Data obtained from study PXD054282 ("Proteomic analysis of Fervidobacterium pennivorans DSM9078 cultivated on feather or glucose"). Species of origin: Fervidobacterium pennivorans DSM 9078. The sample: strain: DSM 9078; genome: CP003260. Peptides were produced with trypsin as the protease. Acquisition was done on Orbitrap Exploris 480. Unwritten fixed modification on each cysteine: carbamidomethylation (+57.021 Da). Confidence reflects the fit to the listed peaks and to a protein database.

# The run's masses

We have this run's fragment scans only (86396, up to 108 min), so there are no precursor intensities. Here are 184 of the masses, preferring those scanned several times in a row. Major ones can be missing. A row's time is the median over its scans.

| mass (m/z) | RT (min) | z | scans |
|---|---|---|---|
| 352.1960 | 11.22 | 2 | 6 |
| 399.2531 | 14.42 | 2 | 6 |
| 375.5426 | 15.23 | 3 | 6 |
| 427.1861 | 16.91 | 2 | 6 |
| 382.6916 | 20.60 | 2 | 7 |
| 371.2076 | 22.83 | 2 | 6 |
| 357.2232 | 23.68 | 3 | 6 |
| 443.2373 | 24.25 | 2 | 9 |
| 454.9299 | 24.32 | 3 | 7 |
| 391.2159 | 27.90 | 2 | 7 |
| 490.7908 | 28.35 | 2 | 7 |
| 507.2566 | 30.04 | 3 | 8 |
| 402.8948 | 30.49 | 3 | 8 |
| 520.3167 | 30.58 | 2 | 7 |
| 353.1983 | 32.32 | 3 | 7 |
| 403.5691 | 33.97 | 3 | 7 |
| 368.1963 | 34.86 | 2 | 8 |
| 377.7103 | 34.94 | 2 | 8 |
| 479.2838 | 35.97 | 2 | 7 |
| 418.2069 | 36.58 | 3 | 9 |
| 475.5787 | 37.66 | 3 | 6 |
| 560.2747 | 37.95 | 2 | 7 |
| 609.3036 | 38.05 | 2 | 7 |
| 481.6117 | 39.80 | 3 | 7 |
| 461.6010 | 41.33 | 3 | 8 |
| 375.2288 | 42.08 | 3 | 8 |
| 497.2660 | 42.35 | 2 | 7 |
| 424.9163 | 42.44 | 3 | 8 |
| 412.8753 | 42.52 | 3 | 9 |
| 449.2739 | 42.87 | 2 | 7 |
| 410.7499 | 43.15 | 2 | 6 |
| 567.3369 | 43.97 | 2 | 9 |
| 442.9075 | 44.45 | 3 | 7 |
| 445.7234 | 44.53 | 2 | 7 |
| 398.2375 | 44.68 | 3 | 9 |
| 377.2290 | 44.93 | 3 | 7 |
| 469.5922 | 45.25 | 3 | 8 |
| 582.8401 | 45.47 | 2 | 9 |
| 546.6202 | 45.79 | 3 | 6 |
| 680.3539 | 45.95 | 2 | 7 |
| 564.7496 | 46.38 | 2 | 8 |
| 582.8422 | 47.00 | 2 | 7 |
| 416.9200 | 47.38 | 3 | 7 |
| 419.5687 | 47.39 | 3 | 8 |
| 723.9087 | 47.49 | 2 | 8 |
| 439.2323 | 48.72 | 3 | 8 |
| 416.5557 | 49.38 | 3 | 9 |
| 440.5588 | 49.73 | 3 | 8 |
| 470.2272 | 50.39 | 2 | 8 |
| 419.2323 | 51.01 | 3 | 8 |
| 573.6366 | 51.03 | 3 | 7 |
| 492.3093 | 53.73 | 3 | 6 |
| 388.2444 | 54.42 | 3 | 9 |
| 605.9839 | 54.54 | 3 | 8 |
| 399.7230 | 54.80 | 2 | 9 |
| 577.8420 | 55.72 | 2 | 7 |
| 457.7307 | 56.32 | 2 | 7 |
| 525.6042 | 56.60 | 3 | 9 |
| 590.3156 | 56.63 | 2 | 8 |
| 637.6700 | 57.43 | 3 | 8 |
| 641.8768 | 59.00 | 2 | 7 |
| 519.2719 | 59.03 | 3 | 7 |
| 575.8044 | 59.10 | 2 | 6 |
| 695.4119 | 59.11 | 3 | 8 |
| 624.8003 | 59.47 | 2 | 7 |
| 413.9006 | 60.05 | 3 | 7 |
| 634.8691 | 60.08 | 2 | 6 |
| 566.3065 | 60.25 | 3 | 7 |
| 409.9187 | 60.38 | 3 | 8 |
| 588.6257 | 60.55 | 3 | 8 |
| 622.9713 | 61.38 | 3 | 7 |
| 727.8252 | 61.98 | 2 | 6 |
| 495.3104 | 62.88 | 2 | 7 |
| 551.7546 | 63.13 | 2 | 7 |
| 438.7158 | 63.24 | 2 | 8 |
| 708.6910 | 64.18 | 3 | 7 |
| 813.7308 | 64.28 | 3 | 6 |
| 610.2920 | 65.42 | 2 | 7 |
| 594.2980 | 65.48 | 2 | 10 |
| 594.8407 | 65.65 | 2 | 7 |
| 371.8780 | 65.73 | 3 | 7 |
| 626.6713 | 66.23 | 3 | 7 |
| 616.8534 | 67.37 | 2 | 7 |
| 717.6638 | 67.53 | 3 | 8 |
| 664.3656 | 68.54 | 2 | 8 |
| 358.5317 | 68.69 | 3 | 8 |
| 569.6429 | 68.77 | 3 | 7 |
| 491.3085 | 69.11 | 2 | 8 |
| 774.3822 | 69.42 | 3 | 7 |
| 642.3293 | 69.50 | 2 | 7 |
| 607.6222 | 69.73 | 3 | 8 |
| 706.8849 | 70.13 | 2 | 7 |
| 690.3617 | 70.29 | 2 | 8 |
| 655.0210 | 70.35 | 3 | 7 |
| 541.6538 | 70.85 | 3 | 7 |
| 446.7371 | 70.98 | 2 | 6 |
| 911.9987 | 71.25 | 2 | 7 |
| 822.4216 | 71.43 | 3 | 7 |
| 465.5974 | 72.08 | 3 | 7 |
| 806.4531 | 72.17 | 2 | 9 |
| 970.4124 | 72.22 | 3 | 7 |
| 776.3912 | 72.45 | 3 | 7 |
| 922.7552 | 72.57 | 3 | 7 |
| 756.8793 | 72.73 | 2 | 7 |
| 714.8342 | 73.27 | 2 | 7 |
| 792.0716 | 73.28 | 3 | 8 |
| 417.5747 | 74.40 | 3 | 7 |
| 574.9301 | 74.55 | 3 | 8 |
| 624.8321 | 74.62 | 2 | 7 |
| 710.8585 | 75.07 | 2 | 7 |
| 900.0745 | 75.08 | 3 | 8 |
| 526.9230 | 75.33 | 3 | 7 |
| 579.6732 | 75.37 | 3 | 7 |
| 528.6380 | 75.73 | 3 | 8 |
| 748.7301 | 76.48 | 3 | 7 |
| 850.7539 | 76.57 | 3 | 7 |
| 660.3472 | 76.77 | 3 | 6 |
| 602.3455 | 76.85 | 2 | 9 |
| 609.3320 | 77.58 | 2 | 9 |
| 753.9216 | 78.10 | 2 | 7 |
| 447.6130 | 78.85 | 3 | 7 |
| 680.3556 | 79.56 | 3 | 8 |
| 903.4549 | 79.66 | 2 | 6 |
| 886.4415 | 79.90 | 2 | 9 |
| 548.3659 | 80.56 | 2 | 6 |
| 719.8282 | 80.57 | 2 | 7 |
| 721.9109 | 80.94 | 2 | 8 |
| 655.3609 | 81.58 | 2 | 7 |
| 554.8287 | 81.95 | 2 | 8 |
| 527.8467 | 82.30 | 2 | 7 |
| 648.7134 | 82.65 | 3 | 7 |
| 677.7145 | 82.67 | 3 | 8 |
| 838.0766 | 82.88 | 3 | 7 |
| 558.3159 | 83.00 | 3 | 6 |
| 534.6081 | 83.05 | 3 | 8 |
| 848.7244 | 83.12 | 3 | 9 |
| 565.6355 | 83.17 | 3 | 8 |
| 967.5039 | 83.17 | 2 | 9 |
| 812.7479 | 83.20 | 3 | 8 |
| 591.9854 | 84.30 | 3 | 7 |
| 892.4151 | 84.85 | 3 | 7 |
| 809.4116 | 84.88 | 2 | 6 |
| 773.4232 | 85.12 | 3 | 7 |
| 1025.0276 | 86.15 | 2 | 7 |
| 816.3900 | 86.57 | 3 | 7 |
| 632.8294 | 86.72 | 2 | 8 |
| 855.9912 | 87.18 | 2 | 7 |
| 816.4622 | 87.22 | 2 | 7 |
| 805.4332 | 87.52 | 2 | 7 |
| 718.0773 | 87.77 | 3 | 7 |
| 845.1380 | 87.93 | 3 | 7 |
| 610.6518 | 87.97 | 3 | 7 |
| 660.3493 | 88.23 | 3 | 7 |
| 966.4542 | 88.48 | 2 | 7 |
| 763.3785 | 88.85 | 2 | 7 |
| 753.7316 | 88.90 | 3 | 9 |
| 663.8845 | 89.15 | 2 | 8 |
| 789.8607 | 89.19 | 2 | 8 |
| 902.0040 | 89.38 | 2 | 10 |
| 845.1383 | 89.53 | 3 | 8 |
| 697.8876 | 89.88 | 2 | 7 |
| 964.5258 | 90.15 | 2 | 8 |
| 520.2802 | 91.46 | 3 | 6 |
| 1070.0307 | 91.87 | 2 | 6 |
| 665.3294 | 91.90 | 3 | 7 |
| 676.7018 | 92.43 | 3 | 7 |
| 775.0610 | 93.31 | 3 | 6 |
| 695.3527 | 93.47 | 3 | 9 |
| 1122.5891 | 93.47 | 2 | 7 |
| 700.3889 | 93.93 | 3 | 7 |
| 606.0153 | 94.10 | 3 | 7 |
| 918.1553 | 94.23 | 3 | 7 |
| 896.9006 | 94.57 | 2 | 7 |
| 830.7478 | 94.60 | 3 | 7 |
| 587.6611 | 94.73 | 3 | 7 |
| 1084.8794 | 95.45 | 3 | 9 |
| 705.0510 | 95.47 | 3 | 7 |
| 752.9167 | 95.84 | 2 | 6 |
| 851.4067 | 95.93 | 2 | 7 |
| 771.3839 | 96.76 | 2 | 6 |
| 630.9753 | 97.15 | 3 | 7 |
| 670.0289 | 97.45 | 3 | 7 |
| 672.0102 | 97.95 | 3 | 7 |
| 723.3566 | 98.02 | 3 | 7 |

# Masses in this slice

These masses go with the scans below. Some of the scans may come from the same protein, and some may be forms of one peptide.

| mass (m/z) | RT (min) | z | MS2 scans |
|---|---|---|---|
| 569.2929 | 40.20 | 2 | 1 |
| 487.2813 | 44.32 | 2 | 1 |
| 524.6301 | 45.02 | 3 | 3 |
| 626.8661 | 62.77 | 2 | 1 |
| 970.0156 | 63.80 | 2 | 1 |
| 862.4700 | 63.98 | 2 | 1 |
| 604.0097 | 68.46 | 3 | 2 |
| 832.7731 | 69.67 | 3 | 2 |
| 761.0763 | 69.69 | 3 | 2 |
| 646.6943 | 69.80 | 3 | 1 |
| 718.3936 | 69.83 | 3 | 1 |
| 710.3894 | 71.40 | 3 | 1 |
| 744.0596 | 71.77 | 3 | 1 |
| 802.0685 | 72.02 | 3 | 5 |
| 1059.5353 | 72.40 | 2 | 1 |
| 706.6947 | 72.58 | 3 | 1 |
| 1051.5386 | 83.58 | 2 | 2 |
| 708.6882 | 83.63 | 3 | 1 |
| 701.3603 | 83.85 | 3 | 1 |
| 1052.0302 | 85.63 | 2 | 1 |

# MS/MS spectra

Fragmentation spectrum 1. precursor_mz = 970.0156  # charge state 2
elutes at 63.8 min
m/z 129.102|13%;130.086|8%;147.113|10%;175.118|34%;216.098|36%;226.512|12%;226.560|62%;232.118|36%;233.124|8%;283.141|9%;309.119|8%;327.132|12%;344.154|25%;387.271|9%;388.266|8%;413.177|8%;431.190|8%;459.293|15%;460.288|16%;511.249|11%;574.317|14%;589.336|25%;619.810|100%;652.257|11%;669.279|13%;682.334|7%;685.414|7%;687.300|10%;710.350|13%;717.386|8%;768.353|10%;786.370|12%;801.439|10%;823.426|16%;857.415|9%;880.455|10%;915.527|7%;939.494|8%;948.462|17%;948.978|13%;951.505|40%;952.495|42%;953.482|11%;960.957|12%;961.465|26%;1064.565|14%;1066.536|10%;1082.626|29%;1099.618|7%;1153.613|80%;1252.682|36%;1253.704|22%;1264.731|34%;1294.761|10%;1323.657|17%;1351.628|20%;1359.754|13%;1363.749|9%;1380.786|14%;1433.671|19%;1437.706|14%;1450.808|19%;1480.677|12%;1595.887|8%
Rank 1: SQQSQQVALPANIDAQLK (confidence 0.99)
Source protein: S-layer protein (Ferpe_1133, H9UCJ1)
Peaks accounted for:
  129.102 y1-H2O
  130.086 y1-NH3
  147.113 y1
  216.098 b2
  283.141 PAN internal
  327.132 b3-NH3
  344.154 b3
  413.177 b4-H2O
  431.190 b4
  459.293 y4
  511.249 PANID internal
  574.317 y5
  687.300 b6
  768.353 b7-H2O
  786.370 b7
  801.439 y7
  857.415 b8
  952.495 b9-H2O
  953.482 b9-NH3
  1082.626 y10
  1363.749 y13-NH3
  1380.786 y13
  1595.887 y15

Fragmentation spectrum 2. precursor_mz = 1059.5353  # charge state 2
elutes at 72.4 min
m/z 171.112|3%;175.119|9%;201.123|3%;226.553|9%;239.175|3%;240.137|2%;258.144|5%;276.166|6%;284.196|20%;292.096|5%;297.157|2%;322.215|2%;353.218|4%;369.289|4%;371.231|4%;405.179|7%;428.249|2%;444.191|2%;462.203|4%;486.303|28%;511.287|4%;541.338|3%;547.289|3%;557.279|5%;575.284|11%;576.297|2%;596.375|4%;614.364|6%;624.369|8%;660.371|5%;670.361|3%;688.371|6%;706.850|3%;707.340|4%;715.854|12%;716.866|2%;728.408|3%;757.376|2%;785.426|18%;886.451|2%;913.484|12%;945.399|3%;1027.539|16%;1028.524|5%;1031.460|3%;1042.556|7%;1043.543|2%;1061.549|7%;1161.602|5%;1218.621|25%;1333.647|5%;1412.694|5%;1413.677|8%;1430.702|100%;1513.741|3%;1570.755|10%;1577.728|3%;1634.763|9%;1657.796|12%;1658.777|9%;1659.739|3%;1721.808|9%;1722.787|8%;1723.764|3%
Rank 1: LGILSGM[+15.9949]PDGTFQGNQPLTR (confidence 0.99)
Source protein: S-layer protein (Ferpe_1133, H9UCJ1)
Peaks accounted for:
  171.112 b2
  175.119 y1
  201.123 LS internal
  258.144 LSG internal
  276.166 y2
  284.196 b3
  292.096 SGM[+15.9949] internal
  371.231 GILS internal
  405.179 LSGM[+15.9949] internal
  486.303 y4
  541.338 b6
  614.364 y5
  624.369 b7-CH4SO
  660.371 a7
  670.361 b7-H2O
  688.371 b7
  706.850 y13-H2O^2+
  707.340 y13-NH3^2+
  715.854 y13^2+
  728.408 y6
  785.426 b8
  913.484 y8
  1027.539 precursor-CH4SO^2+
  1161.602 y10
  1218.621 y11
  1333.647 b13
  1412.694 y13-H2O
  1413.677 y13-NH3
  1430.702 y13
  1513.741 y14-CH4SO
  1570.755 y15-CH4SO
  1577.728 y14
  1634.763 y15
  1657.796 y16-CH4SO
  1721.808 y16

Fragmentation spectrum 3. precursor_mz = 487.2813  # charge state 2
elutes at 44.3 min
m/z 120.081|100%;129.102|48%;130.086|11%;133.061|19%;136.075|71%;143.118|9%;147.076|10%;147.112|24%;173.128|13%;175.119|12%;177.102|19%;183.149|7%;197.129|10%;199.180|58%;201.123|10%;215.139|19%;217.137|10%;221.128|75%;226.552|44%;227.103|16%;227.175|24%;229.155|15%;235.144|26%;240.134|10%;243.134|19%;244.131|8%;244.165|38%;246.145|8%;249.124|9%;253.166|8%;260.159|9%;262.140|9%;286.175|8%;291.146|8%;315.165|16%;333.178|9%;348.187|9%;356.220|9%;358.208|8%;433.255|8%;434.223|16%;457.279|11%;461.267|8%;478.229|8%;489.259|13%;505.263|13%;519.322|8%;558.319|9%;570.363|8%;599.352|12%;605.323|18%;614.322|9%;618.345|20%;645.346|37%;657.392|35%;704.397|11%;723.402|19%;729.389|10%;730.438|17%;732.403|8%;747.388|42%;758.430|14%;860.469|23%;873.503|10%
Rank 1: ILELATADK (confidence 0.99)
Source protein: S-layer protein (Ferpe_1133, H9UCJ1)
Peaks accounted for:
  129.102 y1-H2O
  130.086 y1-NH3
  147.112 y1
  199.180 a2
  227.175 b2
  244.131 y2-H2O
  262.140 y2
  286.175 LAT internal
  315.165 y3-H2O
  333.178 y3
  356.220 b3
  434.223 y4
  505.263 y5
  618.345 y6
  729.389 y7-H2O
  747.388 y7
  860.469 y8
Probable co-eluting peptide: GGGFSIVNPK, charge 2, m/z 488.27; its peaks: y2 244.165, y3 358.208, y4 457.279, y5 570.363, y6 657.392

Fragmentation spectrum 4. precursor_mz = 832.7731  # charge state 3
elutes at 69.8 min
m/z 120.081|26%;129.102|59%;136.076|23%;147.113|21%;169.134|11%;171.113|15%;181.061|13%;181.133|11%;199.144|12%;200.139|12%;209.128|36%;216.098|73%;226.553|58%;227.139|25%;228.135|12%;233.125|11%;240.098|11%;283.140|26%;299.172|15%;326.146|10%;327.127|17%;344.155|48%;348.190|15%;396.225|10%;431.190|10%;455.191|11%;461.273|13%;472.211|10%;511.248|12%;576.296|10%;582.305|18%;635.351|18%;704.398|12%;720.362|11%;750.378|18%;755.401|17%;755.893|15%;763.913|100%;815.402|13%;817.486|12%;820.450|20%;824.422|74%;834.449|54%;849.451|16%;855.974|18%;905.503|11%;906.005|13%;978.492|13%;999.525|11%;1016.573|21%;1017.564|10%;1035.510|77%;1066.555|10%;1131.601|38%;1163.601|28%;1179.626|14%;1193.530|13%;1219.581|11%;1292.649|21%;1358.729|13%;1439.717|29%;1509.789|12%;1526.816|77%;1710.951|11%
Against scan 1, the neutral mass is about 557.28 Da heavier. Recurring here: scan 1's b2, b3, b4 and y1. Moved by the same mass: scan 1's y4 to 1016.573 (y9 here), y5 to 1131.601 (y10 here), y7 to 1358.729 (y12 here).
Rank 1: SQQSQQVALPANIDAQLKDISNK (confidence 0.99)
Source protein: S-layer protein (Ferpe_1133, H9UCJ1)
Peaks accounted for:
  129.102 y1-H2O
  147.113 y1
  216.098 b2
  283.140 PAN internal
  299.172 QVA internal
  326.146 b3-H2O
  327.127 b3-NH3
  344.155 b3
  348.190 y3
  396.225 LPAN internal
  431.190 b4
  461.273 y4
  511.248 PANID internal
  576.296 y5
  704.398 y6
  755.401 y14-NH3^2+
  763.913 y14^2+
  817.486 y7
  820.450 y15^2+
  855.974 y16^2+
  905.503 y17^2+
  906.005 y17^2+ M+1
  1016.573 y9
  1066.555 b20-NH3^2+
  1131.601 y10
  1358.729 y12
  1509.789 y14-NH3
  1526.816 y14
  1710.951 y16

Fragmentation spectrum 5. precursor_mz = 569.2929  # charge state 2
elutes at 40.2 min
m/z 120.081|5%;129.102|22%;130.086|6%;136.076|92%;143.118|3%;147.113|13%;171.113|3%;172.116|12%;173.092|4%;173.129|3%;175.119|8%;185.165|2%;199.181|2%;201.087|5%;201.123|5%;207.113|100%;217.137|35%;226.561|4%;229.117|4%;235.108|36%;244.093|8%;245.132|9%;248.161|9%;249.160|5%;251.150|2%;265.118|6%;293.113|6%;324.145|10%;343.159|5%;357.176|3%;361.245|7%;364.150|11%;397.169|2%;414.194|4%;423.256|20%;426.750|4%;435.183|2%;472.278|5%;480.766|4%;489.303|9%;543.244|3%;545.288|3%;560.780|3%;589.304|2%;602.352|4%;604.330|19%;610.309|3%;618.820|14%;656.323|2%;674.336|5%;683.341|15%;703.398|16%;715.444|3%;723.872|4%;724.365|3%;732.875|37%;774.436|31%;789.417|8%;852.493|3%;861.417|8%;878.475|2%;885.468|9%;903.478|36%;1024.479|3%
Rank 1: AYEAVDQLTK (confidence 0.99)
Source protein: S-layer protein (Ferpe_1133, H9UCJ1)
Peaks accounted for:
  129.102 y1-H2O
  130.086 y1-NH3
  136.076 immonium Y
  143.118 AV-CO internal
  147.113 y1
  171.113 AV internal
  173.092 EA-CO internal
  201.087 EA internal
  207.113 a2
  235.108 b2
  244.093 DQ internal
  248.161 y2
  265.118 YE-CO internal
  293.113 YE internal
  343.159 VDQ internal
  357.176 DQL internal
  361.245 y3
  364.150 b3
  435.183 b4
  472.278 y4-NH3
  489.303 y4
  560.780 precursor-NH3^2+
  604.330 y5
  703.398 y6
  774.436 y7
  885.468 y8-H2O
  903.478 y8

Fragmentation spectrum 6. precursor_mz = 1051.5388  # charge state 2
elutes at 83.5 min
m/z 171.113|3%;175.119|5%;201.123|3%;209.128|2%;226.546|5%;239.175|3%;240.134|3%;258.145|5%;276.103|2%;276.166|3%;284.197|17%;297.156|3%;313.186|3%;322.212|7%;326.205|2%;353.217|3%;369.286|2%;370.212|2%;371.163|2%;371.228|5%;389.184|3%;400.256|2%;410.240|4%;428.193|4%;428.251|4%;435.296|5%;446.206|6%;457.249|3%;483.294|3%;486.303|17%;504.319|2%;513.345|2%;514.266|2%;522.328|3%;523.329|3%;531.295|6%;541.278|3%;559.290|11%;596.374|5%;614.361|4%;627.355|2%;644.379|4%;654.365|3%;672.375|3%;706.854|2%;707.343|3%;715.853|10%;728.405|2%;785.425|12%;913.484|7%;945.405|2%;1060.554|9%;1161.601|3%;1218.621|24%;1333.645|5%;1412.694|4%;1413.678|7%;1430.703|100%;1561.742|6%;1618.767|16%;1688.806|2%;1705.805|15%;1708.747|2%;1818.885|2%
Against scan 2, this peptide measures about 15.99 Da lighter. Shared peaks include scan 2's y4, y5, y6, y8, y10, y11, y13 and y13^2+. Shifted by that mass: that scan's b7 to 672.375, y14 to 1561.742, y15 to 1618.767, y16 to 1705.805.
Rank 1: LGILSGMPDGTFQGNQPLTR (confidence 0.99)
Source protein: S-layer protein (Ferpe_1133, H9UCJ1)
Peaks accounted for:
  171.113 b2
  175.119 y1
  201.123 LS internal
  240.134 LSG-H2O internal
  258.145 LSG internal
  276.103 SGM internal
  276.166 y2
  284.197 b3
  371.228 GILS internal
  389.184 LSGM internal
  486.303 y4
  523.329 b6-H2O
  614.361 y5
  644.379 a7
  654.365 b7-H2O
  672.375 b7
  706.854 y13-H2O^2+
  707.343 y13-NH3^2+
  715.853 y13^2+
  728.405 y6
  785.425 y7
  913.484 y8
  1060.554 y9
  1161.601 y10
  1218.621 y11
  1333.645 y12
  1412.694 y13-H2O
  1413.678 y13-NH3
  1430.703 y13
  1561.742 y14
  1618.767 y15
  1705.805 y16
  1818.885 y17

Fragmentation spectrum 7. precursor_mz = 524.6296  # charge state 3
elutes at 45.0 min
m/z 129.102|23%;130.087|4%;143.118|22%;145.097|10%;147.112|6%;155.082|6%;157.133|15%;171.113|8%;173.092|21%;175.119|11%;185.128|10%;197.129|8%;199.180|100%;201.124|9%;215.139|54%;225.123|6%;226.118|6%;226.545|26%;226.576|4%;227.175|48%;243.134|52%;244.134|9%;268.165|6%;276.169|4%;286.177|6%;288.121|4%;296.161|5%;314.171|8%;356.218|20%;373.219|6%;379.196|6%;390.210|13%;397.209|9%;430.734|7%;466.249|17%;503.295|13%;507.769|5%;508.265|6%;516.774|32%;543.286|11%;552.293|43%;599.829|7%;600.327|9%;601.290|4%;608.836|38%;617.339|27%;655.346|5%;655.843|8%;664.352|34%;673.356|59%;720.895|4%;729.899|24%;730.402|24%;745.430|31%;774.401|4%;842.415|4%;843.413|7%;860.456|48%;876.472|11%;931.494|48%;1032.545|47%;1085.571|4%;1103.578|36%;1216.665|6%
Relative to scan 3, the neutral mass is about 598.32 Da heavier. The peaks in common include that scan's b2 and b3. Moved by the same mass: that scan's y1 to 745.430 (y6 here), y2 to 860.456 (y7 here), y3 to 931.494 (y8 here), y4 to 1032.545 (y9 here), y5 to 1103.578 (y10 here).
Rank 1: ILELATADKNINTR (confidence 0.99)
Source protein: S-layer protein (Ferpe_1133, H9UCJ1)
Peaks accounted for:
  145.097 AT-CO internal
  155.082 AT-H2O internal
  157.133 LA-CO internal
  173.092 AT internal
  175.119 y1
  185.128 LA internal
  199.180 a2
  215.139 LE-CO internal
  225.123 LE-H2O internal
  227.175 b2
  243.134 LE internal
  268.165 LAT-H2O internal
  276.169 y2
  286.177 LAT internal
  288.121 TAD internal
  296.161 ELA-H2O internal
  314.171 ELA internal
  356.218 b3
  373.219 y6^2+
  390.210 y3
  430.734 y7^2+
  466.249 y8^2+
  503.295 y4
  507.769 y9-H2O^2+
  508.265 y9-NH3^2+
  516.774 y9^2+
  543.286 y10-H2O^2+
  552.293 y10^2+
  599.829 y11-H2O^2+
  600.327 y11-NH3^2+
  608.836 y11^2+
  617.339 y5
  664.352 y12-H2O^2+
  673.356 y12^2+
  720.895 y13-H2O^2+
  729.899 y13^2+
  730.402 y13^2+ M+1
  745.430 y6
  860.456 y7
  931.494 y8
  1032.545 y9
  1085.571 y10-H2O
  1103.578 y10
  1216.665 y11

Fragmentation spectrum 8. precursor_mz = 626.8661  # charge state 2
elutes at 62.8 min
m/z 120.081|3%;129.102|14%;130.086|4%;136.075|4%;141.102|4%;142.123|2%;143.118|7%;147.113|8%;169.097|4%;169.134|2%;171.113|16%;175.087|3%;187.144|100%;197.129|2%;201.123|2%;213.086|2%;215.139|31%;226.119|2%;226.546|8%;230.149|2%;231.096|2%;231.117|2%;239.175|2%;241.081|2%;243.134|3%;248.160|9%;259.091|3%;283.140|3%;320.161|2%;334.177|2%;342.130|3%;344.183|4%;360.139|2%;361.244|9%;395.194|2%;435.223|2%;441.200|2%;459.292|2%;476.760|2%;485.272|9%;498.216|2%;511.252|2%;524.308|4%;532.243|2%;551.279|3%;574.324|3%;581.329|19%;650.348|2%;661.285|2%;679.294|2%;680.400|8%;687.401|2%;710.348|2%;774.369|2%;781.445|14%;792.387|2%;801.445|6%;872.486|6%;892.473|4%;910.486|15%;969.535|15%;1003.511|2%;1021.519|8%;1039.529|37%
Against scan 1, the neutral mass is about 686.30 Da lighter. The peaks in common include scan 1's y1, y4, y5 and y7. Shifted by that mass: scan 1's b8 to 171.113 (b2 here).
Rank 1: VALPANIDAQLK (confidence 0.99)
Source protein: S-layer protein (Ferpe_1133, H9UCJ1)
Peaks accounted for:
  129.102 y1-H2O
  130.086 y1-NH3
  143.118 a2
  147.113 y1
  171.113 b2
  459.292 y4
  476.760 y9-NH3^2+
  485.272 y9^2+
  574.324 y5
  687.401 y6
  801.445 y7
  872.486 y8
  969.535 y9

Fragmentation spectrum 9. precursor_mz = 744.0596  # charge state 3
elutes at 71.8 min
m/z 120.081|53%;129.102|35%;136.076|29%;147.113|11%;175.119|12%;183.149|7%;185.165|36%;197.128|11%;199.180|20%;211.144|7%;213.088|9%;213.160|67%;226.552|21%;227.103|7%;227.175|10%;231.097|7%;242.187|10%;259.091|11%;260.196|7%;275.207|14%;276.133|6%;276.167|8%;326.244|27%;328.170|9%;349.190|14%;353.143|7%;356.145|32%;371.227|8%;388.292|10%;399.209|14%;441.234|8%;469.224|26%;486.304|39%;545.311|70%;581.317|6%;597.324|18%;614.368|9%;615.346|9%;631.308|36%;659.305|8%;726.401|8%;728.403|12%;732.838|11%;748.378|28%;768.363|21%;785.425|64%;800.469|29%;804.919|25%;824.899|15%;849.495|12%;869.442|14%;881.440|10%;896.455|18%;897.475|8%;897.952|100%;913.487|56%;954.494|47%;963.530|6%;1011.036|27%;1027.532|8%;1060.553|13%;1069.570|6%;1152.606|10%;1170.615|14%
Relative to scan 6, this peptide measures about 128.09 Da heavier. The peaks in common include scan 6's y1, y2, y4, y5, y6, y7, y8 and y9. Moved by the same mass: scan 6's b7 to 800.469 (b8 here).
Rank 1: KLGILSGMPDGTFQGNQPLTR (confidence 0.99)
Source protein: S-layer protein (Ferpe_1133, H9UCJ1)
Peaks accounted for:
  120.081 immonium F
  175.119 y1
  242.187 b2
  276.167 y2
  371.227 GILS internal
  486.304 y4
  614.368 y5
  728.403 y6
  785.425 y7
  800.469 b8
  896.455 y8-NH3
  913.487 y8
  1060.553 y9
  1069.570 b11
  1152.606 b12-H2O
  1170.615 b12

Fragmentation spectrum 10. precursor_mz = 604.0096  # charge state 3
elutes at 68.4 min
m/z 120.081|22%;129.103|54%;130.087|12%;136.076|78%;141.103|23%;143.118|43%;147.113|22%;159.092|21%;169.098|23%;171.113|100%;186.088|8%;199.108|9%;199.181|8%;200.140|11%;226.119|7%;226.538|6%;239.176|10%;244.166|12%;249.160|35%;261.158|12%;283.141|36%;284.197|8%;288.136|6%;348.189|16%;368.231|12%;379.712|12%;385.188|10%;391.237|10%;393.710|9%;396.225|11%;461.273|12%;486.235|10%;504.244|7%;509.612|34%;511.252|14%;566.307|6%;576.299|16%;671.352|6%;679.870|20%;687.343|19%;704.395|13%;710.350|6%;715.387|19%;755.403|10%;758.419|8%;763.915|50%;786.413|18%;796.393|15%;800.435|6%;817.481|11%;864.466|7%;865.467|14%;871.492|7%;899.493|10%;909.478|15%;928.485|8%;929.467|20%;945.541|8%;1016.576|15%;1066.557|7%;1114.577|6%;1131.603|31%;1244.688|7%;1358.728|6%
Relative to scan 8, the neutral mass is about 557.29 Da heavier. Shared peaks include scan 8's b2 and y1. Moved by the same mass, divided by the ion's charge: scan 8's y4 to 1016.576 (y9 here), y5 to 1131.603 (y10 here), y6 to 1244.688 (y11 here), y7 to 1358.728 (y12 here), y9^2+ to 763.915 (y14^2+ here).
Rank 1: VALPANIDAQLKDISNK (confidence 0.99)
Source protein: S-layer protein (Ferpe_1133, H9UCJ1)
Peaks accounted for:
  129.103 y1-H2O
  130.087 y1-NH3
  141.103 PA-CO internal
  143.118 a2
  147.113 y1
  169.098 PA internal
  171.113 b2
  186.088 AN internal
  261.158 y2
  283.141 PAN internal
  284.197 b3
  348.189 y3
  396.225 LPAN internal
  461.273 y4
  509.612 y14^3+
  511.252 PANID internal
  566.307 y10^2+
  576.299 y5
  671.352 y12-NH3^2+
  679.870 y12^2+
  704.395 y6
  715.387 y13^2+
  755.403 y14-NH3^2+
  763.915 y14^2+
  817.481 y7
  945.541 y8
  1016.576 y9
  1114.577 y10-NH3
  1131.603 y10
  1244.688 y11
  1358.728 y12

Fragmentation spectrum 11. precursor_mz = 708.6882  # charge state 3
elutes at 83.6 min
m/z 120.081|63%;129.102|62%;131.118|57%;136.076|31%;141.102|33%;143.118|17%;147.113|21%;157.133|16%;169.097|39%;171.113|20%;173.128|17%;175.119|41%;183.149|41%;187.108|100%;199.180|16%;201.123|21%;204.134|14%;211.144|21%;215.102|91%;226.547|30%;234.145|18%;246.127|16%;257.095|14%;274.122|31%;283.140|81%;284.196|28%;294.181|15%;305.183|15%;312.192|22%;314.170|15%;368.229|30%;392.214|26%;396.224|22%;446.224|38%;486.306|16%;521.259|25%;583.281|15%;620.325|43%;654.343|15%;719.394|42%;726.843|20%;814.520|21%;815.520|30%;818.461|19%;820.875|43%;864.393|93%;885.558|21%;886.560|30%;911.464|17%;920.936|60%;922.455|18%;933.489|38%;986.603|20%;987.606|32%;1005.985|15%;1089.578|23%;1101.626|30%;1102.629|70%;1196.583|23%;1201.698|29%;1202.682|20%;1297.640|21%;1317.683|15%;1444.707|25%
Rank 1: LGILSGMPDGTFQGNQPLTR with a sodium ion in place of a proton (+21.982 Da) (unlocalised) (confidence 0.40); else something else (confidence 0.60)
Source protein: S-layer protein (Ferpe_1133, H9UCJ1), if the peptide is right
Peaks accounted for:
  120.081 immonium F
  143.118 a2
  171.113 b2
  175.119 y1
  284.196 b3
  294.181 PLT-H2O internal
  312.192 PLT internal
  486.306 y4
  726.843 y13^2+
  820.875 y15^2+
  864.393 y16^2+
  920.936 y17^2+
  1005.985 y19^2+

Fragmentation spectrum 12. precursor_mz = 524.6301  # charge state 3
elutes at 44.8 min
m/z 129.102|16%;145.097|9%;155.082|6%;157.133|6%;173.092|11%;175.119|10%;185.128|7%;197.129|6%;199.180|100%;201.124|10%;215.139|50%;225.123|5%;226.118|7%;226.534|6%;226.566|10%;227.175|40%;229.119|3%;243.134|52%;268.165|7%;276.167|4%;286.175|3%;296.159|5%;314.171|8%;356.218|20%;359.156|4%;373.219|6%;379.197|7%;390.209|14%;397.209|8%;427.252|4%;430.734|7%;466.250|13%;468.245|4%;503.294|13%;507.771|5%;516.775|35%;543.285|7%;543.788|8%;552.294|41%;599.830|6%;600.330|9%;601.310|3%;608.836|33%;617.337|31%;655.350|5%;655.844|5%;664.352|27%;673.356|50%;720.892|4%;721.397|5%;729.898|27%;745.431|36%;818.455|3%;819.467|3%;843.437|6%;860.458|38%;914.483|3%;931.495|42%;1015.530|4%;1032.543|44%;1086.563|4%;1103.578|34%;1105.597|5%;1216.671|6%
Same precursor as scan 7 and at about the same time. The peaks in common include scan 7's y9, y9^2+, y10, y10^2+, y11, y11^2+, y12^2+ and y13^2+.
Rank 1: ILELATADKNINTR (confidence 0.99)
Source protein: S-layer protein (Ferpe_1133, H9UCJ1)
Peaks accounted for:
  145.097 AT-CO internal
  155.082 AT-H2O internal
  157.133 LA-CO internal
  173.092 AT internal
  175.119 y1
  185.128 LA internal
  199.180 a2
  215.139 LE-CO internal
  225.123 LE-H2O internal
  227.175 b2
  243.134 LE internal
  268.165 LAT-H2O internal
  276.167 y2
  286.175 LAT internal
  296.159 ELA-H2O internal
  314.171 ELA internal
  356.218 b3
  359.156 ATAD internal
  373.219 y6^2+
  390.209 y3
  427.252 LELA internal
  430.734 y7^2+
  466.250 y8^2+
  503.294 y4
  507.771 y9-H2O^2+
  516.775 y9^2+
  543.285 y10-H2O^2+
  543.788 y10-H2O^2+ M+1
  552.294 y10^2+
  599.830 y11-H2O^2+
  600.330 y11-H2O^2+ M+1
  608.836 y11^2+
  617.337 y5
  664.352 y12-H2O^2+
  673.356 y12^2+
  720.892 y13-H2O^2+
  721.397 y13-H2O^2+ M+1
  729.898 y13^2+
  745.431 y6
  843.437 y7-NH3
  860.458 y7
  931.495 y8
  1032.543 y9
  1086.563 y10-NH3
  1103.578 y10
  1216.671 y11

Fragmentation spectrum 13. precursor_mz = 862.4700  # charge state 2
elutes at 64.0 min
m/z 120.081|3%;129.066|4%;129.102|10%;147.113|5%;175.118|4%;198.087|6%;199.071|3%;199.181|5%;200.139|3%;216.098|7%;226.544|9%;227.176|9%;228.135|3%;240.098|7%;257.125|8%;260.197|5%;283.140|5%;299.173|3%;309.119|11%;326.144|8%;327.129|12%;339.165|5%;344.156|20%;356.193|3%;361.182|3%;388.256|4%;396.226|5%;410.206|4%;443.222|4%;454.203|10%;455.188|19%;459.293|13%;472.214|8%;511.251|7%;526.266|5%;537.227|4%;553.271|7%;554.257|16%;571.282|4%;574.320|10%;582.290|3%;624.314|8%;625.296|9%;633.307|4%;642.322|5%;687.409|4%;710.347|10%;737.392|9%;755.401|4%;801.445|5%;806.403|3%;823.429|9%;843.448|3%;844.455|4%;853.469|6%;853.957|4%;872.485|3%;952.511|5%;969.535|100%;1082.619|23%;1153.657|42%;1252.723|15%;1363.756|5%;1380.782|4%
Compared with scan 1, this peptide measures about 215.09 Da lighter. The peaks in common include scan 1's y1, y4, y5, y7, y10 and y13. Moved by the same mass: that scan's b4 to 216.098 (b2 here), b6 to 472.214 (b4 here), b7 to 571.282 (b5 here), b8 to 642.322 (b6 here).
Rank 1: QSQQVALPANIDAQLK (confidence 0.99)
Source protein: S-layer protein (Ferpe_1133, H9UCJ1)
Peaks accounted for:
  129.102 y1-H2O
  147.113 y1
  198.087 b2-H2O
  199.071 b2-NH3
  200.139 QV-CO internal
  216.098 b2
  228.135 QV internal
  257.125 QQ internal
  260.197 y2
  283.140 PAN internal
  299.173 QVA internal
  326.144 b3-H2O
  327.129 b3-NH3
  344.156 b3
  356.193 QQV internal
  388.256 y3
  396.226 LPAN internal
  443.222 SQQV internal
  454.203 b4-H2O
  455.188 b4-NH3
  459.293 y4
  472.214 b4
  511.251 PANID internal
  553.271 b5-H2O
  554.257 b5-NH3
  571.282 b5
  574.320 y5
  582.290 PANIDA internal
  624.314 b6-H2O
  625.296 b6-NH3
  642.322 b6
  687.409 y6
  737.392 b7-H2O
  755.401 b7
  801.445 y7
  853.469 precursor-H2O^2+
  853.957 precursor-NH3^2+
  872.485 y8
  952.511 y9-NH3
  969.535 y9
  1082.619 y10
  1153.657 y11
  1252.723 y12
  1363.756 y13-NH3
  1380.782 y13

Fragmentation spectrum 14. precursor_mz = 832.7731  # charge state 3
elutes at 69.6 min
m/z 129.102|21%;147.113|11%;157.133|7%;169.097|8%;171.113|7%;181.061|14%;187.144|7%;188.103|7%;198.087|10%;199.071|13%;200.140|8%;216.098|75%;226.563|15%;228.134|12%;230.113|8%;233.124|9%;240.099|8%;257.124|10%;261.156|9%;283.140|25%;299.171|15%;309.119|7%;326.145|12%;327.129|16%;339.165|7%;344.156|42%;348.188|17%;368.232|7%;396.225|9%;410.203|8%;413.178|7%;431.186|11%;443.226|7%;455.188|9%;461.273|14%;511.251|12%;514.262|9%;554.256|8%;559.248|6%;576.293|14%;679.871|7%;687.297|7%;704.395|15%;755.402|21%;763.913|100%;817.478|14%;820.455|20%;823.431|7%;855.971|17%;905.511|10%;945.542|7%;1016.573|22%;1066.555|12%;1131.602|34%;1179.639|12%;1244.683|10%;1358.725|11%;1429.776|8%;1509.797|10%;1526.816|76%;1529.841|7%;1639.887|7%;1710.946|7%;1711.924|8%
Same precursor as scan 4 and at about the same time. Shared peaks include that scan's y10, y12, y14, y14^2+, y15^2+, y16, y16^2+ and y17^2+.
Rank 1: SQQSQQVALPANIDAQLKDISNK (confidence 0.99)
Source protein: S-layer protein (Ferpe_1133, H9UCJ1)
Peaks accounted for:
  129.102 y1-H2O
  147.113 y1
  169.097 PA internal
  171.113 VA internal
  188.103 a2
  198.087 b2-H2O
  199.071 b2-NH3
  200.140 QV-CO internal
  216.098 b2
  228.134 QV internal
  257.124 QQ internal
  261.156 y2
  283.140 PAN internal
  299.171 QVA internal
  326.145 b3-H2O
  327.129 b3-NH3
  344.156 b3
  348.188 y3
  396.225 LPAN internal
  413.178 b4-H2O
  431.186 b4
  443.226 SQQV internal
  461.273 y4
  511.251 PANID internal
  559.248 b5
  576.293 y5
  679.871 y12^2+
  687.297 b6
  704.395 y6
  755.402 y14-NH3^2+
  763.913 y14^2+
  817.478 y7
  820.455 y15^2+
  855.971 y16^2+
  905.511 y17^2+
  945.542 y8
  1016.573 y9
  1066.555 b20-NH3^2+
  1131.602 y10
  1244.683 y11
  1358.725 y12
  1429.776 y13
  1509.797 y14-NH3
  1526.816 y14
  1639.887 y15
  1710.946 y16

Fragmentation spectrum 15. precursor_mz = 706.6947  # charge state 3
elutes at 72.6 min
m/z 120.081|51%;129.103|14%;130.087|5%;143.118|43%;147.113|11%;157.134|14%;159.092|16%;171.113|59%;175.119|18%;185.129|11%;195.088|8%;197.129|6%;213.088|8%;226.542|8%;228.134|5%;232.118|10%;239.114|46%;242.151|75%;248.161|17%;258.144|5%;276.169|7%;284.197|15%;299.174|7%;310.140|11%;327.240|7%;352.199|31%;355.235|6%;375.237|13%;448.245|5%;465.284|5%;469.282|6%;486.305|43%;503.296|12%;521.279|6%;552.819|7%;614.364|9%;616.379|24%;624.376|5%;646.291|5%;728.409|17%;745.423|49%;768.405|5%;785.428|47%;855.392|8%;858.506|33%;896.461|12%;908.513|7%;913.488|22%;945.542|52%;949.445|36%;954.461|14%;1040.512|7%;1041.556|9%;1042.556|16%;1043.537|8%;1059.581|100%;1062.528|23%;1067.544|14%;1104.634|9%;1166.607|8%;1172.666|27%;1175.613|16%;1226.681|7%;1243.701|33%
The same neutral mass as scan 2, at another charge and at about the same time. The peaks in common include scan 2's b3, b8, y1, y2, y4, y5, y6 and y8.
Rank 1: LGILSGM[+15.9949]PDGTFQGNQPLTR (confidence 0.90)
Source protein: S-layer protein (Ferpe_1133, H9UCJ1)
Peaks accounted for:
  120.081 immonium F
  143.118 a2
  171.113 b2
  175.119 y1
  258.144 LSG internal
  276.169 y2
  284.197 b3
  299.174 y5-NH3^2+
  448.245 y8-H2O^2+
  469.282 y4-NH3
  486.305 y4
  614.364 y5
  624.376 b7-CH4SO
  728.409 y6
  768.405 y7-NH3
  785.428 b8
  896.461 y8-NH3
  913.488 y8
  1040.512 b11-H2O
  1042.556 y9-H2O
  1043.537 y9-NH3
Probable co-eluting peptide: AVALNSLELQSLR, charge 2, m/z 707.41; its peaks: b3 242.151, b4 355.235, y3 375.237, y4 503.296, y5 616.379, y6 745.423, y7 858.506, y8 945.542, y9 1059.581, y10 1172.666, y11 1243.701

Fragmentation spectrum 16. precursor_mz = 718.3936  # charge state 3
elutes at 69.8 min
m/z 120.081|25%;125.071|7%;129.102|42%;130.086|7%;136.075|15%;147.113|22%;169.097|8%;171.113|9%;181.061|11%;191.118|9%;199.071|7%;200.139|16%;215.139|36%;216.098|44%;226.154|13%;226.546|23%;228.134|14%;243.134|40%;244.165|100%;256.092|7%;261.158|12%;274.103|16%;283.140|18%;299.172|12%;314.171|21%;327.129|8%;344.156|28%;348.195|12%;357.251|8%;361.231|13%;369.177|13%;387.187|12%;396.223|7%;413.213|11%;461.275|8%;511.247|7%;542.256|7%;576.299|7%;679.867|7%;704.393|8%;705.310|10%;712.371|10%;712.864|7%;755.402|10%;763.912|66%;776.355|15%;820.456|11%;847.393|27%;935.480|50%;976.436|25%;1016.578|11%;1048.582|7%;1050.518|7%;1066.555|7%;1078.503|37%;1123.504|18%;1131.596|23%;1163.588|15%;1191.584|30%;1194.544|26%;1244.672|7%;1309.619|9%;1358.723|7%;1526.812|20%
Relative to scan 4, the neutral mass is about 343.14 Da lighter. The peaks in common include that scan's y5, y6, y9, y10, y12, y14, y14^2+ and y15^2+.
Rank 1: SQQVALPANIDAQLKDISNK (confidence 0.99)
Source protein: S-layer protein (Ferpe_1133, H9UCJ1)
Peaks accounted for:
  129.102 y1-H2O
  130.086 y1-NH3
  147.113 y1
  199.071 b2-NH3
  216.098 b2
  261.158 y2
  283.140 PAN internal
  299.172 QVA internal
  327.129 b3-NH3
  344.156 b3
  396.223 LPAN internal
  461.275 y4
  511.247 PANID internal
  576.299 y5
  679.867 y12^2+
  704.393 y6
  755.402 y14-NH3^2+
  763.912 y14^2+
  820.456 y15^2+
  1016.578 y9
  1131.596 y10
  1191.584 b12-NH3
  1244.672 y11
  1358.723 y12
  1526.812 y14

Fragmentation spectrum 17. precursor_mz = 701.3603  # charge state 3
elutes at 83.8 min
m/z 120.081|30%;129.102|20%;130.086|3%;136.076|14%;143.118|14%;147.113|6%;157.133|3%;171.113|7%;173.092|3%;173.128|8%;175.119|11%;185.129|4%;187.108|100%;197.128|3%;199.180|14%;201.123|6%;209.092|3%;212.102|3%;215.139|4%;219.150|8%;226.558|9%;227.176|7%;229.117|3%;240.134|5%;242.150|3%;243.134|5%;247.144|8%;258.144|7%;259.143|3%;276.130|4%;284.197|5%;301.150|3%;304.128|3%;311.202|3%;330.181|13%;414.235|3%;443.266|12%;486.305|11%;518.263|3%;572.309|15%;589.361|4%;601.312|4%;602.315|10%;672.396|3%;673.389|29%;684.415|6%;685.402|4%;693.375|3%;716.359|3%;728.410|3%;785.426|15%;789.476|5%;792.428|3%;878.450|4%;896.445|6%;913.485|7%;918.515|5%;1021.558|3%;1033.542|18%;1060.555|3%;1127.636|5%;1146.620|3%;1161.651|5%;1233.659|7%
The same neutral mass as scan 6, at another charge and at about the same time. Recurring here: scan 6's b2, b3, y1, y4, y6, y7, y8 and y9.
Rank 1: LGILSGMPDGTFQGNQPLTR (confidence 0.90)
Source protein: S-layer protein (Ferpe_1133, H9UCJ1)
Peaks accounted for:
  120.081 immonium F
  143.118 a2
  171.113 b2
  175.119 y1
  240.134 LSG-H2O internal
  258.144 LSG internal
  259.143 y2-NH3
  284.197 b3
  486.305 y4
  728.410 y6
  785.426 y7
  913.485 y8
  1060.555 y9

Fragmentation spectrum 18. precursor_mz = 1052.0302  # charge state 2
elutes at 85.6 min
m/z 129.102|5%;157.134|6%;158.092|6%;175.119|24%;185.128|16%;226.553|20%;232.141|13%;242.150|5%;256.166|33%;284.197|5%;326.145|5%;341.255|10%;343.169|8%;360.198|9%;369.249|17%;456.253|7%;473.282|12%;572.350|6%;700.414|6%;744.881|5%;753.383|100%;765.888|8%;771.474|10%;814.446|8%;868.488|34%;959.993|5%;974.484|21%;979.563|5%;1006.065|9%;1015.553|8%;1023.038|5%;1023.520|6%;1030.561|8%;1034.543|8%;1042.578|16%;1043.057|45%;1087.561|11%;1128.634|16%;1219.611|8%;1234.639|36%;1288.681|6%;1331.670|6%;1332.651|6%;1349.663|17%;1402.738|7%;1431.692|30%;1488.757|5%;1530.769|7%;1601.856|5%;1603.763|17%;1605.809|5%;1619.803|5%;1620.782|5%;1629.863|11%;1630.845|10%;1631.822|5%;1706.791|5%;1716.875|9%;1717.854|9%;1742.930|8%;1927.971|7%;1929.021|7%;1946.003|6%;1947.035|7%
Rank 1: LGILSGMPDGTFQ[+0.9840]GNQPLTR (confidence 0.25); else LGILSGMPDGTFQGN[+0.9840]QPLTR (confidence 0.25); else LGILSGMPDGTFQGNQ[+0.9840]PLTR (confidence 0.20); else something else (confidence 0.30)
Localization is not certain.
Source protein: S-layer protein (Ferpe_1133, H9UCJ1), if the peptide is right
Fragments explained for the leading candidate:
  158.092 y1-NH3
  175.119 y1
  284.197 b3
  1219.611 y11
  1431.692 y13
  1706.791 y16

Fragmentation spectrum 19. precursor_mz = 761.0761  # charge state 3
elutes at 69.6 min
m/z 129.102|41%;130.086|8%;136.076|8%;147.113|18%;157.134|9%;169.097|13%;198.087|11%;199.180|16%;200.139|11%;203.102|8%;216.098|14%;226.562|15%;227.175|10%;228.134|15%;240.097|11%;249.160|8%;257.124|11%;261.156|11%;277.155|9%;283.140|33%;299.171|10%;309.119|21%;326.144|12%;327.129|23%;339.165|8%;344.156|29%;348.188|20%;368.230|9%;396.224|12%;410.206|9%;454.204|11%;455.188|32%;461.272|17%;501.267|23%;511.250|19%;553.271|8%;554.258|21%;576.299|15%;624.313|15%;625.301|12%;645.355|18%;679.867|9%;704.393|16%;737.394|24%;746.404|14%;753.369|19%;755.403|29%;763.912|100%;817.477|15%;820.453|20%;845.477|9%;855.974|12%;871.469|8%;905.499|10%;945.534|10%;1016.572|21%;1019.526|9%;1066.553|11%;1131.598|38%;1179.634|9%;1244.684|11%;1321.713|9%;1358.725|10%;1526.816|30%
Compared with scan 16, the neutral mass is about 128.05 Da heavier. Recurring here: that scan's y9, y10, y11, y12, y12^2+, y14, y14^2+ and y15^2+.
Rank 1: QSQQVALPANIDAQLKDISNK (confidence 0.99)
Source protein: S-layer protein (Ferpe_1133, H9UCJ1)
Peaks accounted for:
  129.102 y1-H2O
  130.086 y1-NH3
  147.113 y1
  169.097 PA internal
  198.087 b2-H2O
  200.139 QV-CO internal
  216.098 b2
  228.134 QV internal
  257.124 QQ internal
  261.156 y2
  283.140 PAN internal
  299.171 QVA internal
  326.144 b3-H2O
  327.129 b3-NH3
  344.156 b3
  348.188 y3
  396.224 LPAN internal
  454.204 b4-H2O
  455.188 b4-NH3
  461.272 y4
  511.250 PANID internal
  553.271 b5-H2O
  554.258 b5-NH3
  576.299 y5
  624.313 b6-H2O
  679.867 y12^2+
  704.393 y6
  737.394 b7-H2O
  755.403 b7
  763.912 y14^2+
  817.477 y7
  820.453 y15^2+
  855.974 y16^2+
  905.499 y17^2+
  945.534 y8
  1016.572 y9
  1019.526 b10-H2O
  1131.598 y10
  1244.684 y11
  1358.725 y12
  1526.816 y14

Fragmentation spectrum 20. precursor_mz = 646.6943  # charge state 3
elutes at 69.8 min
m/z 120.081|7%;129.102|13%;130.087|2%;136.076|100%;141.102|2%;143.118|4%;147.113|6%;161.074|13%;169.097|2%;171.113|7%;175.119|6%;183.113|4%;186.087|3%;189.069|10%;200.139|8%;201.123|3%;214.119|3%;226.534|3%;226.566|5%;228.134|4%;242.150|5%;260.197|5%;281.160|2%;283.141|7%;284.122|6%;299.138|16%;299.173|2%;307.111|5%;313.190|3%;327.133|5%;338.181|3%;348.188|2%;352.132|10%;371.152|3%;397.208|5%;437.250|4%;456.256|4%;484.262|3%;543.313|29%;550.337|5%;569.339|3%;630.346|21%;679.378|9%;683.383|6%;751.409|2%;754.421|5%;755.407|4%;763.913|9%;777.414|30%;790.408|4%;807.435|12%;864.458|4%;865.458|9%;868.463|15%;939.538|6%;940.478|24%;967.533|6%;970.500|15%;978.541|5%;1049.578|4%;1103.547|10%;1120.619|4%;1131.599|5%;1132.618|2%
Against scan 10, this peptide measures about 128.05 Da heavier. Recurring here: that scan's y1, y3, y10 and y14^2+. Moved by the same mass: that scan's b2 to 299.173 (b3 here).
Rank 1: QVALPANIDAQLKDISNK (confidence 0.75); else something else (confidence 0.25)
Source protein: S-layer protein (Ferpe_1133, H9UCJ1), if the peptide is right
Peaks accounted for:
  129.102 y1-H2O
  130.087 y1-NH3
  147.113 y1
  200.139 a2
  228.134 b2
  281.160 b3-H2O
  299.173 b3
  348.188 y3
  763.913 y14^2+
  1131.599 y10

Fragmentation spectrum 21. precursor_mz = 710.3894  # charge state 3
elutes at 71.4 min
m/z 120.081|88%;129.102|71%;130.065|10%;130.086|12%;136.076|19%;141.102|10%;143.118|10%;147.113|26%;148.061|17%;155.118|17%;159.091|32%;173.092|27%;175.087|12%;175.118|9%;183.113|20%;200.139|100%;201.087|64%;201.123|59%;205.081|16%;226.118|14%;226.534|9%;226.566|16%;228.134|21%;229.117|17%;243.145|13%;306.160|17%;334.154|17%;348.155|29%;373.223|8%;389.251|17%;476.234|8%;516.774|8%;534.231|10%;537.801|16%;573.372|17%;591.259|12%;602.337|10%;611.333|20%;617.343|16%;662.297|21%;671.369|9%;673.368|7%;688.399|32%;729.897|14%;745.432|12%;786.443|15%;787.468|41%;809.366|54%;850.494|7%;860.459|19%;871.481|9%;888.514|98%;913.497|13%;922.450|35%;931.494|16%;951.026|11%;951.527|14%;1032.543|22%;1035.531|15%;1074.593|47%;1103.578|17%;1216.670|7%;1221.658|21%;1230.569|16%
Compared with scan 12, the neutral mass is about 557.28 Da heavier. Recurring here: scan 12's y7, y8, y9, y9^2+, y10, y11, y12^2+ and y13^2+. Moved by the same mass: that scan's b3 to 913.497 (b8 here).
Rank 1: DISNKILELATADKNINTR (confidence 0.99)
Source protein: S-layer protein (Ferpe_1133, H9UCJ1)
Peaks accounted for:
  175.118 y1
  201.123 a2
  229.117 b2
  243.145 y4-H2O^2+
  373.223 y6^2+
  516.774 y9^2+
  617.343 y5
  671.369 b6
  673.368 y12^2+
  729.897 y13^2+
  745.432 y6
  786.443 y14^2+
  850.494 y15^2+
  860.459 y7
  913.497 b8
  931.494 y8
  951.026 y17^2+
  951.527 y17^2+ M+1
  1032.543 y9
  1103.578 y10
  1216.670 y11

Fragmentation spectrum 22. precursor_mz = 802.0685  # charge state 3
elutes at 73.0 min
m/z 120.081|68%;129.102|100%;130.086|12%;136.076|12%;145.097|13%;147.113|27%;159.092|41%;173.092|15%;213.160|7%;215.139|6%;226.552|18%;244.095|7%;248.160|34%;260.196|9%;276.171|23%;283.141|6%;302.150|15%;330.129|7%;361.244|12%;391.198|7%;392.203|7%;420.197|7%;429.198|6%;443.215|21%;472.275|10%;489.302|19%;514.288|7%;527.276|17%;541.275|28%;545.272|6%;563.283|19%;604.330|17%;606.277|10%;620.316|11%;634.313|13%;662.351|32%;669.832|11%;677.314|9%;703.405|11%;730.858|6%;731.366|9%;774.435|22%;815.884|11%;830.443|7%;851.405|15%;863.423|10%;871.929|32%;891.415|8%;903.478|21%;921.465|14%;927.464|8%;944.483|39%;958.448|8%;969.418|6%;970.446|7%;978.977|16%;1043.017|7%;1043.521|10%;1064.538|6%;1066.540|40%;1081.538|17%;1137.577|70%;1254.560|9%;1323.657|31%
Compared with scan 5, this peptide measures about 1266.61 Da heavier. Shared peaks include that scan's y1, y2, y3, y4, y5, y6, y7 and y8.
Rank 1: ATFKDVPANHWAYEAVDQLTK (confidence 0.99)
Source protein: S-layer protein (Ferpe_1133, H9UCJ1)
Peaks accounted for:
  120.081 immonium F
  129.102 y1-H2O
  130.086 y1-NH3
  136.076 immonium Y
  145.097 a2
  147.113 y1
  159.092 immonium W
  173.092 b2
  215.139 LT internal
  248.160 y2
  276.171 FK internal
  283.141 PAN internal
  302.150 b3-H2O
  361.244 y3
  391.198 FKD internal
  420.197 PANH internal
  472.275 y4-NH3
  489.302 y4
  541.275 b10^2+
  545.272 b5-H2O
  563.283 b5
  604.330 y5
  606.277 PANHW internal
  634.313 b11^2+
  662.351 b6
  669.832 b12^2+
  677.314 PANHWA internal
  703.405 y6
  730.858 y12^2+
  731.366 y12^2+ M+1
  774.435 y7
  815.884 b14^2+
  830.443 b8
  851.405 b15^2+
  871.929 y15^2+
  903.478 y8
  921.465 y16^2+
  927.464 b9-NH3
  944.483 b9
  958.448 b17^2+
  978.977 y17^2+
  1043.017 y18^2+
  1043.521 y18^2+ M+1
  1066.540 y9
  1081.538 b10
  1137.577 y10
  1323.657 y11

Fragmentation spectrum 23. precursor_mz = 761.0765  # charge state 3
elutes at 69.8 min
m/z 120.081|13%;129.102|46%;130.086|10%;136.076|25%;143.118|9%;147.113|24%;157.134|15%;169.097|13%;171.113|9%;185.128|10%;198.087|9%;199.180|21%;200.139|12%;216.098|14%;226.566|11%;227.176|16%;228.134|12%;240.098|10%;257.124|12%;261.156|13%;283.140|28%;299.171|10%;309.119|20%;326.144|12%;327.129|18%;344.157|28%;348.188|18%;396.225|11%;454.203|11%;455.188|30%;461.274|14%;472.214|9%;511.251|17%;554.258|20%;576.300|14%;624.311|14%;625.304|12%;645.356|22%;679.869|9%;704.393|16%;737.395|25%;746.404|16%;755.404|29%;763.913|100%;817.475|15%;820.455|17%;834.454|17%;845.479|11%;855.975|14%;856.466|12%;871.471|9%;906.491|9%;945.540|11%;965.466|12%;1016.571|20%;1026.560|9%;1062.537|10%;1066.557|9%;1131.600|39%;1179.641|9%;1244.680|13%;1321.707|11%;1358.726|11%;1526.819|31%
The same precursor as scan 19 and at about the same time. The peaks in common include that scan's y10, y11, y12, y12^2+, y14, y14^2+, y15^2+ and y16^2+.
Rank 1: QSQQVALPANIDAQLKDISNK (confidence 0.99)
Source protein: S-layer protein (Ferpe_1133, H9UCJ1)
Peaks accounted for:
  129.102 y1-H2O
  130.086 y1-NH3
  143.118 VA-CO internal
  147.113 y1
  157.134 AL-CO internal
  169.097 PA internal
  171.113 VA internal
  185.128 AL internal
  198.087 b2-H2O
  200.139 QV-CO internal
  216.098 b2
  228.134 QV internal
  257.124 QQ internal
  261.156 y2
  283.140 PAN internal
  299.171 QVA internal
  326.144 b3-H2O
  327.129 b3-NH3
  344.157 b3
  348.188 y3
  396.225 LPAN internal
  454.203 b4-H2O
  455.188 b4-NH3
  461.274 y4
  472.214 b4
  511.251 PANID internal
  554.258 b5-NH3
  576.300 y5
  624.311 b6-H2O
  679.869 y12^2+
  704.393 y6
  737.395 b7-H2O
  755.404 b7
  763.913 y14^2+
  817.475 y7
  820.455 y15^2+
  834.454 b8-H2O
  855.975 y16^2+
  945.540 y8
  1016.571 y9
  1131.600 y10
  1244.680 y11
  1358.726 y12
  1526.819 y14

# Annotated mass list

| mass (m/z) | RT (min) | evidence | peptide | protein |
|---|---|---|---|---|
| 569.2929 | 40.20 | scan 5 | AYEAVDQLTK | S-layer protein (H9UCJ1) |
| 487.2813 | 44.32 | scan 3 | ILELATADK | S-layer protein (H9UCJ1) |
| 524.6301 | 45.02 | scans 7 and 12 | ILELATADKNINTR | S-layer protein (H9UCJ1) |
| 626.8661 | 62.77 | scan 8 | VALPANIDAQLK | S-layer protein (H9UCJ1) |
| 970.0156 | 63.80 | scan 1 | SQQSQQVALPANIDAQLK | S-layer protein (H9UCJ1) |
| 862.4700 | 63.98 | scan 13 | QSQQVALPANIDAQLK | S-layer protein (H9UCJ1) |
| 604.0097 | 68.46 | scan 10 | VALPANIDAQLKDISNK | S-layer protein (H9UCJ1) |
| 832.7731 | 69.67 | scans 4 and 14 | SQQSQQVALPANIDAQLKDISNK | S-layer protein (H9UCJ1) |
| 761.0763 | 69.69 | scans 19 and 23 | QSQQVALPANIDAQLKDISNK | S-layer protein (H9UCJ1) |
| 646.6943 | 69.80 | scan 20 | QVALPANIDAQLKDISNK (uncertain) | S-layer protein (H9UCJ1), if the peptide is right |
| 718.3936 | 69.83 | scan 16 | SQQVALPANIDAQLKDISNK | S-layer protein (H9UCJ1) |
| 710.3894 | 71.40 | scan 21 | DISNKILELATADKNINTR | S-layer protein (H9UCJ1) |
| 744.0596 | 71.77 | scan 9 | KLGILSGMPDGTFQGNQPLTR | S-layer protein (H9UCJ1) |
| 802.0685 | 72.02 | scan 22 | ATFKDVPANHWAYEAVDQLTK | S-layer protein (H9UCJ1) |
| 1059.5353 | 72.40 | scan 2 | LGILSGM[+15.9949]PDGTFQGNQPLTR | S-layer protein (H9UCJ1) |
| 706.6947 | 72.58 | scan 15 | LGILSGM[+15.9949]PDGTFQGNQPLTR | S-layer protein (H9UCJ1) |
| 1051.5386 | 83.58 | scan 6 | LGILSGMPDGTFQGNQPLTR | S-layer protein (H9UCJ1) |
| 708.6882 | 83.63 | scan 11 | LGILSGMPDGTFQGNQPLTR and a sodium ion in place of a proton (+21.982 Da), position not fixed by the fragments (only a guess) | S-layer protein (H9UCJ1), if the peptide is right |
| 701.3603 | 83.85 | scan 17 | LGILSGMPDGTFQGNQPLTR | S-layer protein (H9UCJ1) |
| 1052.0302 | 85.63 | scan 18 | LGILSGMPDGTFQ[+0.9840]GNQPLTR (only a guess) | S-layer protein (H9UCJ1), if the peptide is right |

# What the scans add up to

- Scans 1, 2, 3, 4, 5, 6, 7, 8, 9, 10, 12, 13, 14, 15, 16, 17, 19, 21, 22 and 23: 14 peptides of S-layer protein (Ferpe_1133, H9UCJ1). These scans cover residues 21-61 and 93-129 of its 469 residues. Scans 11, 18 and 20 may belong here too.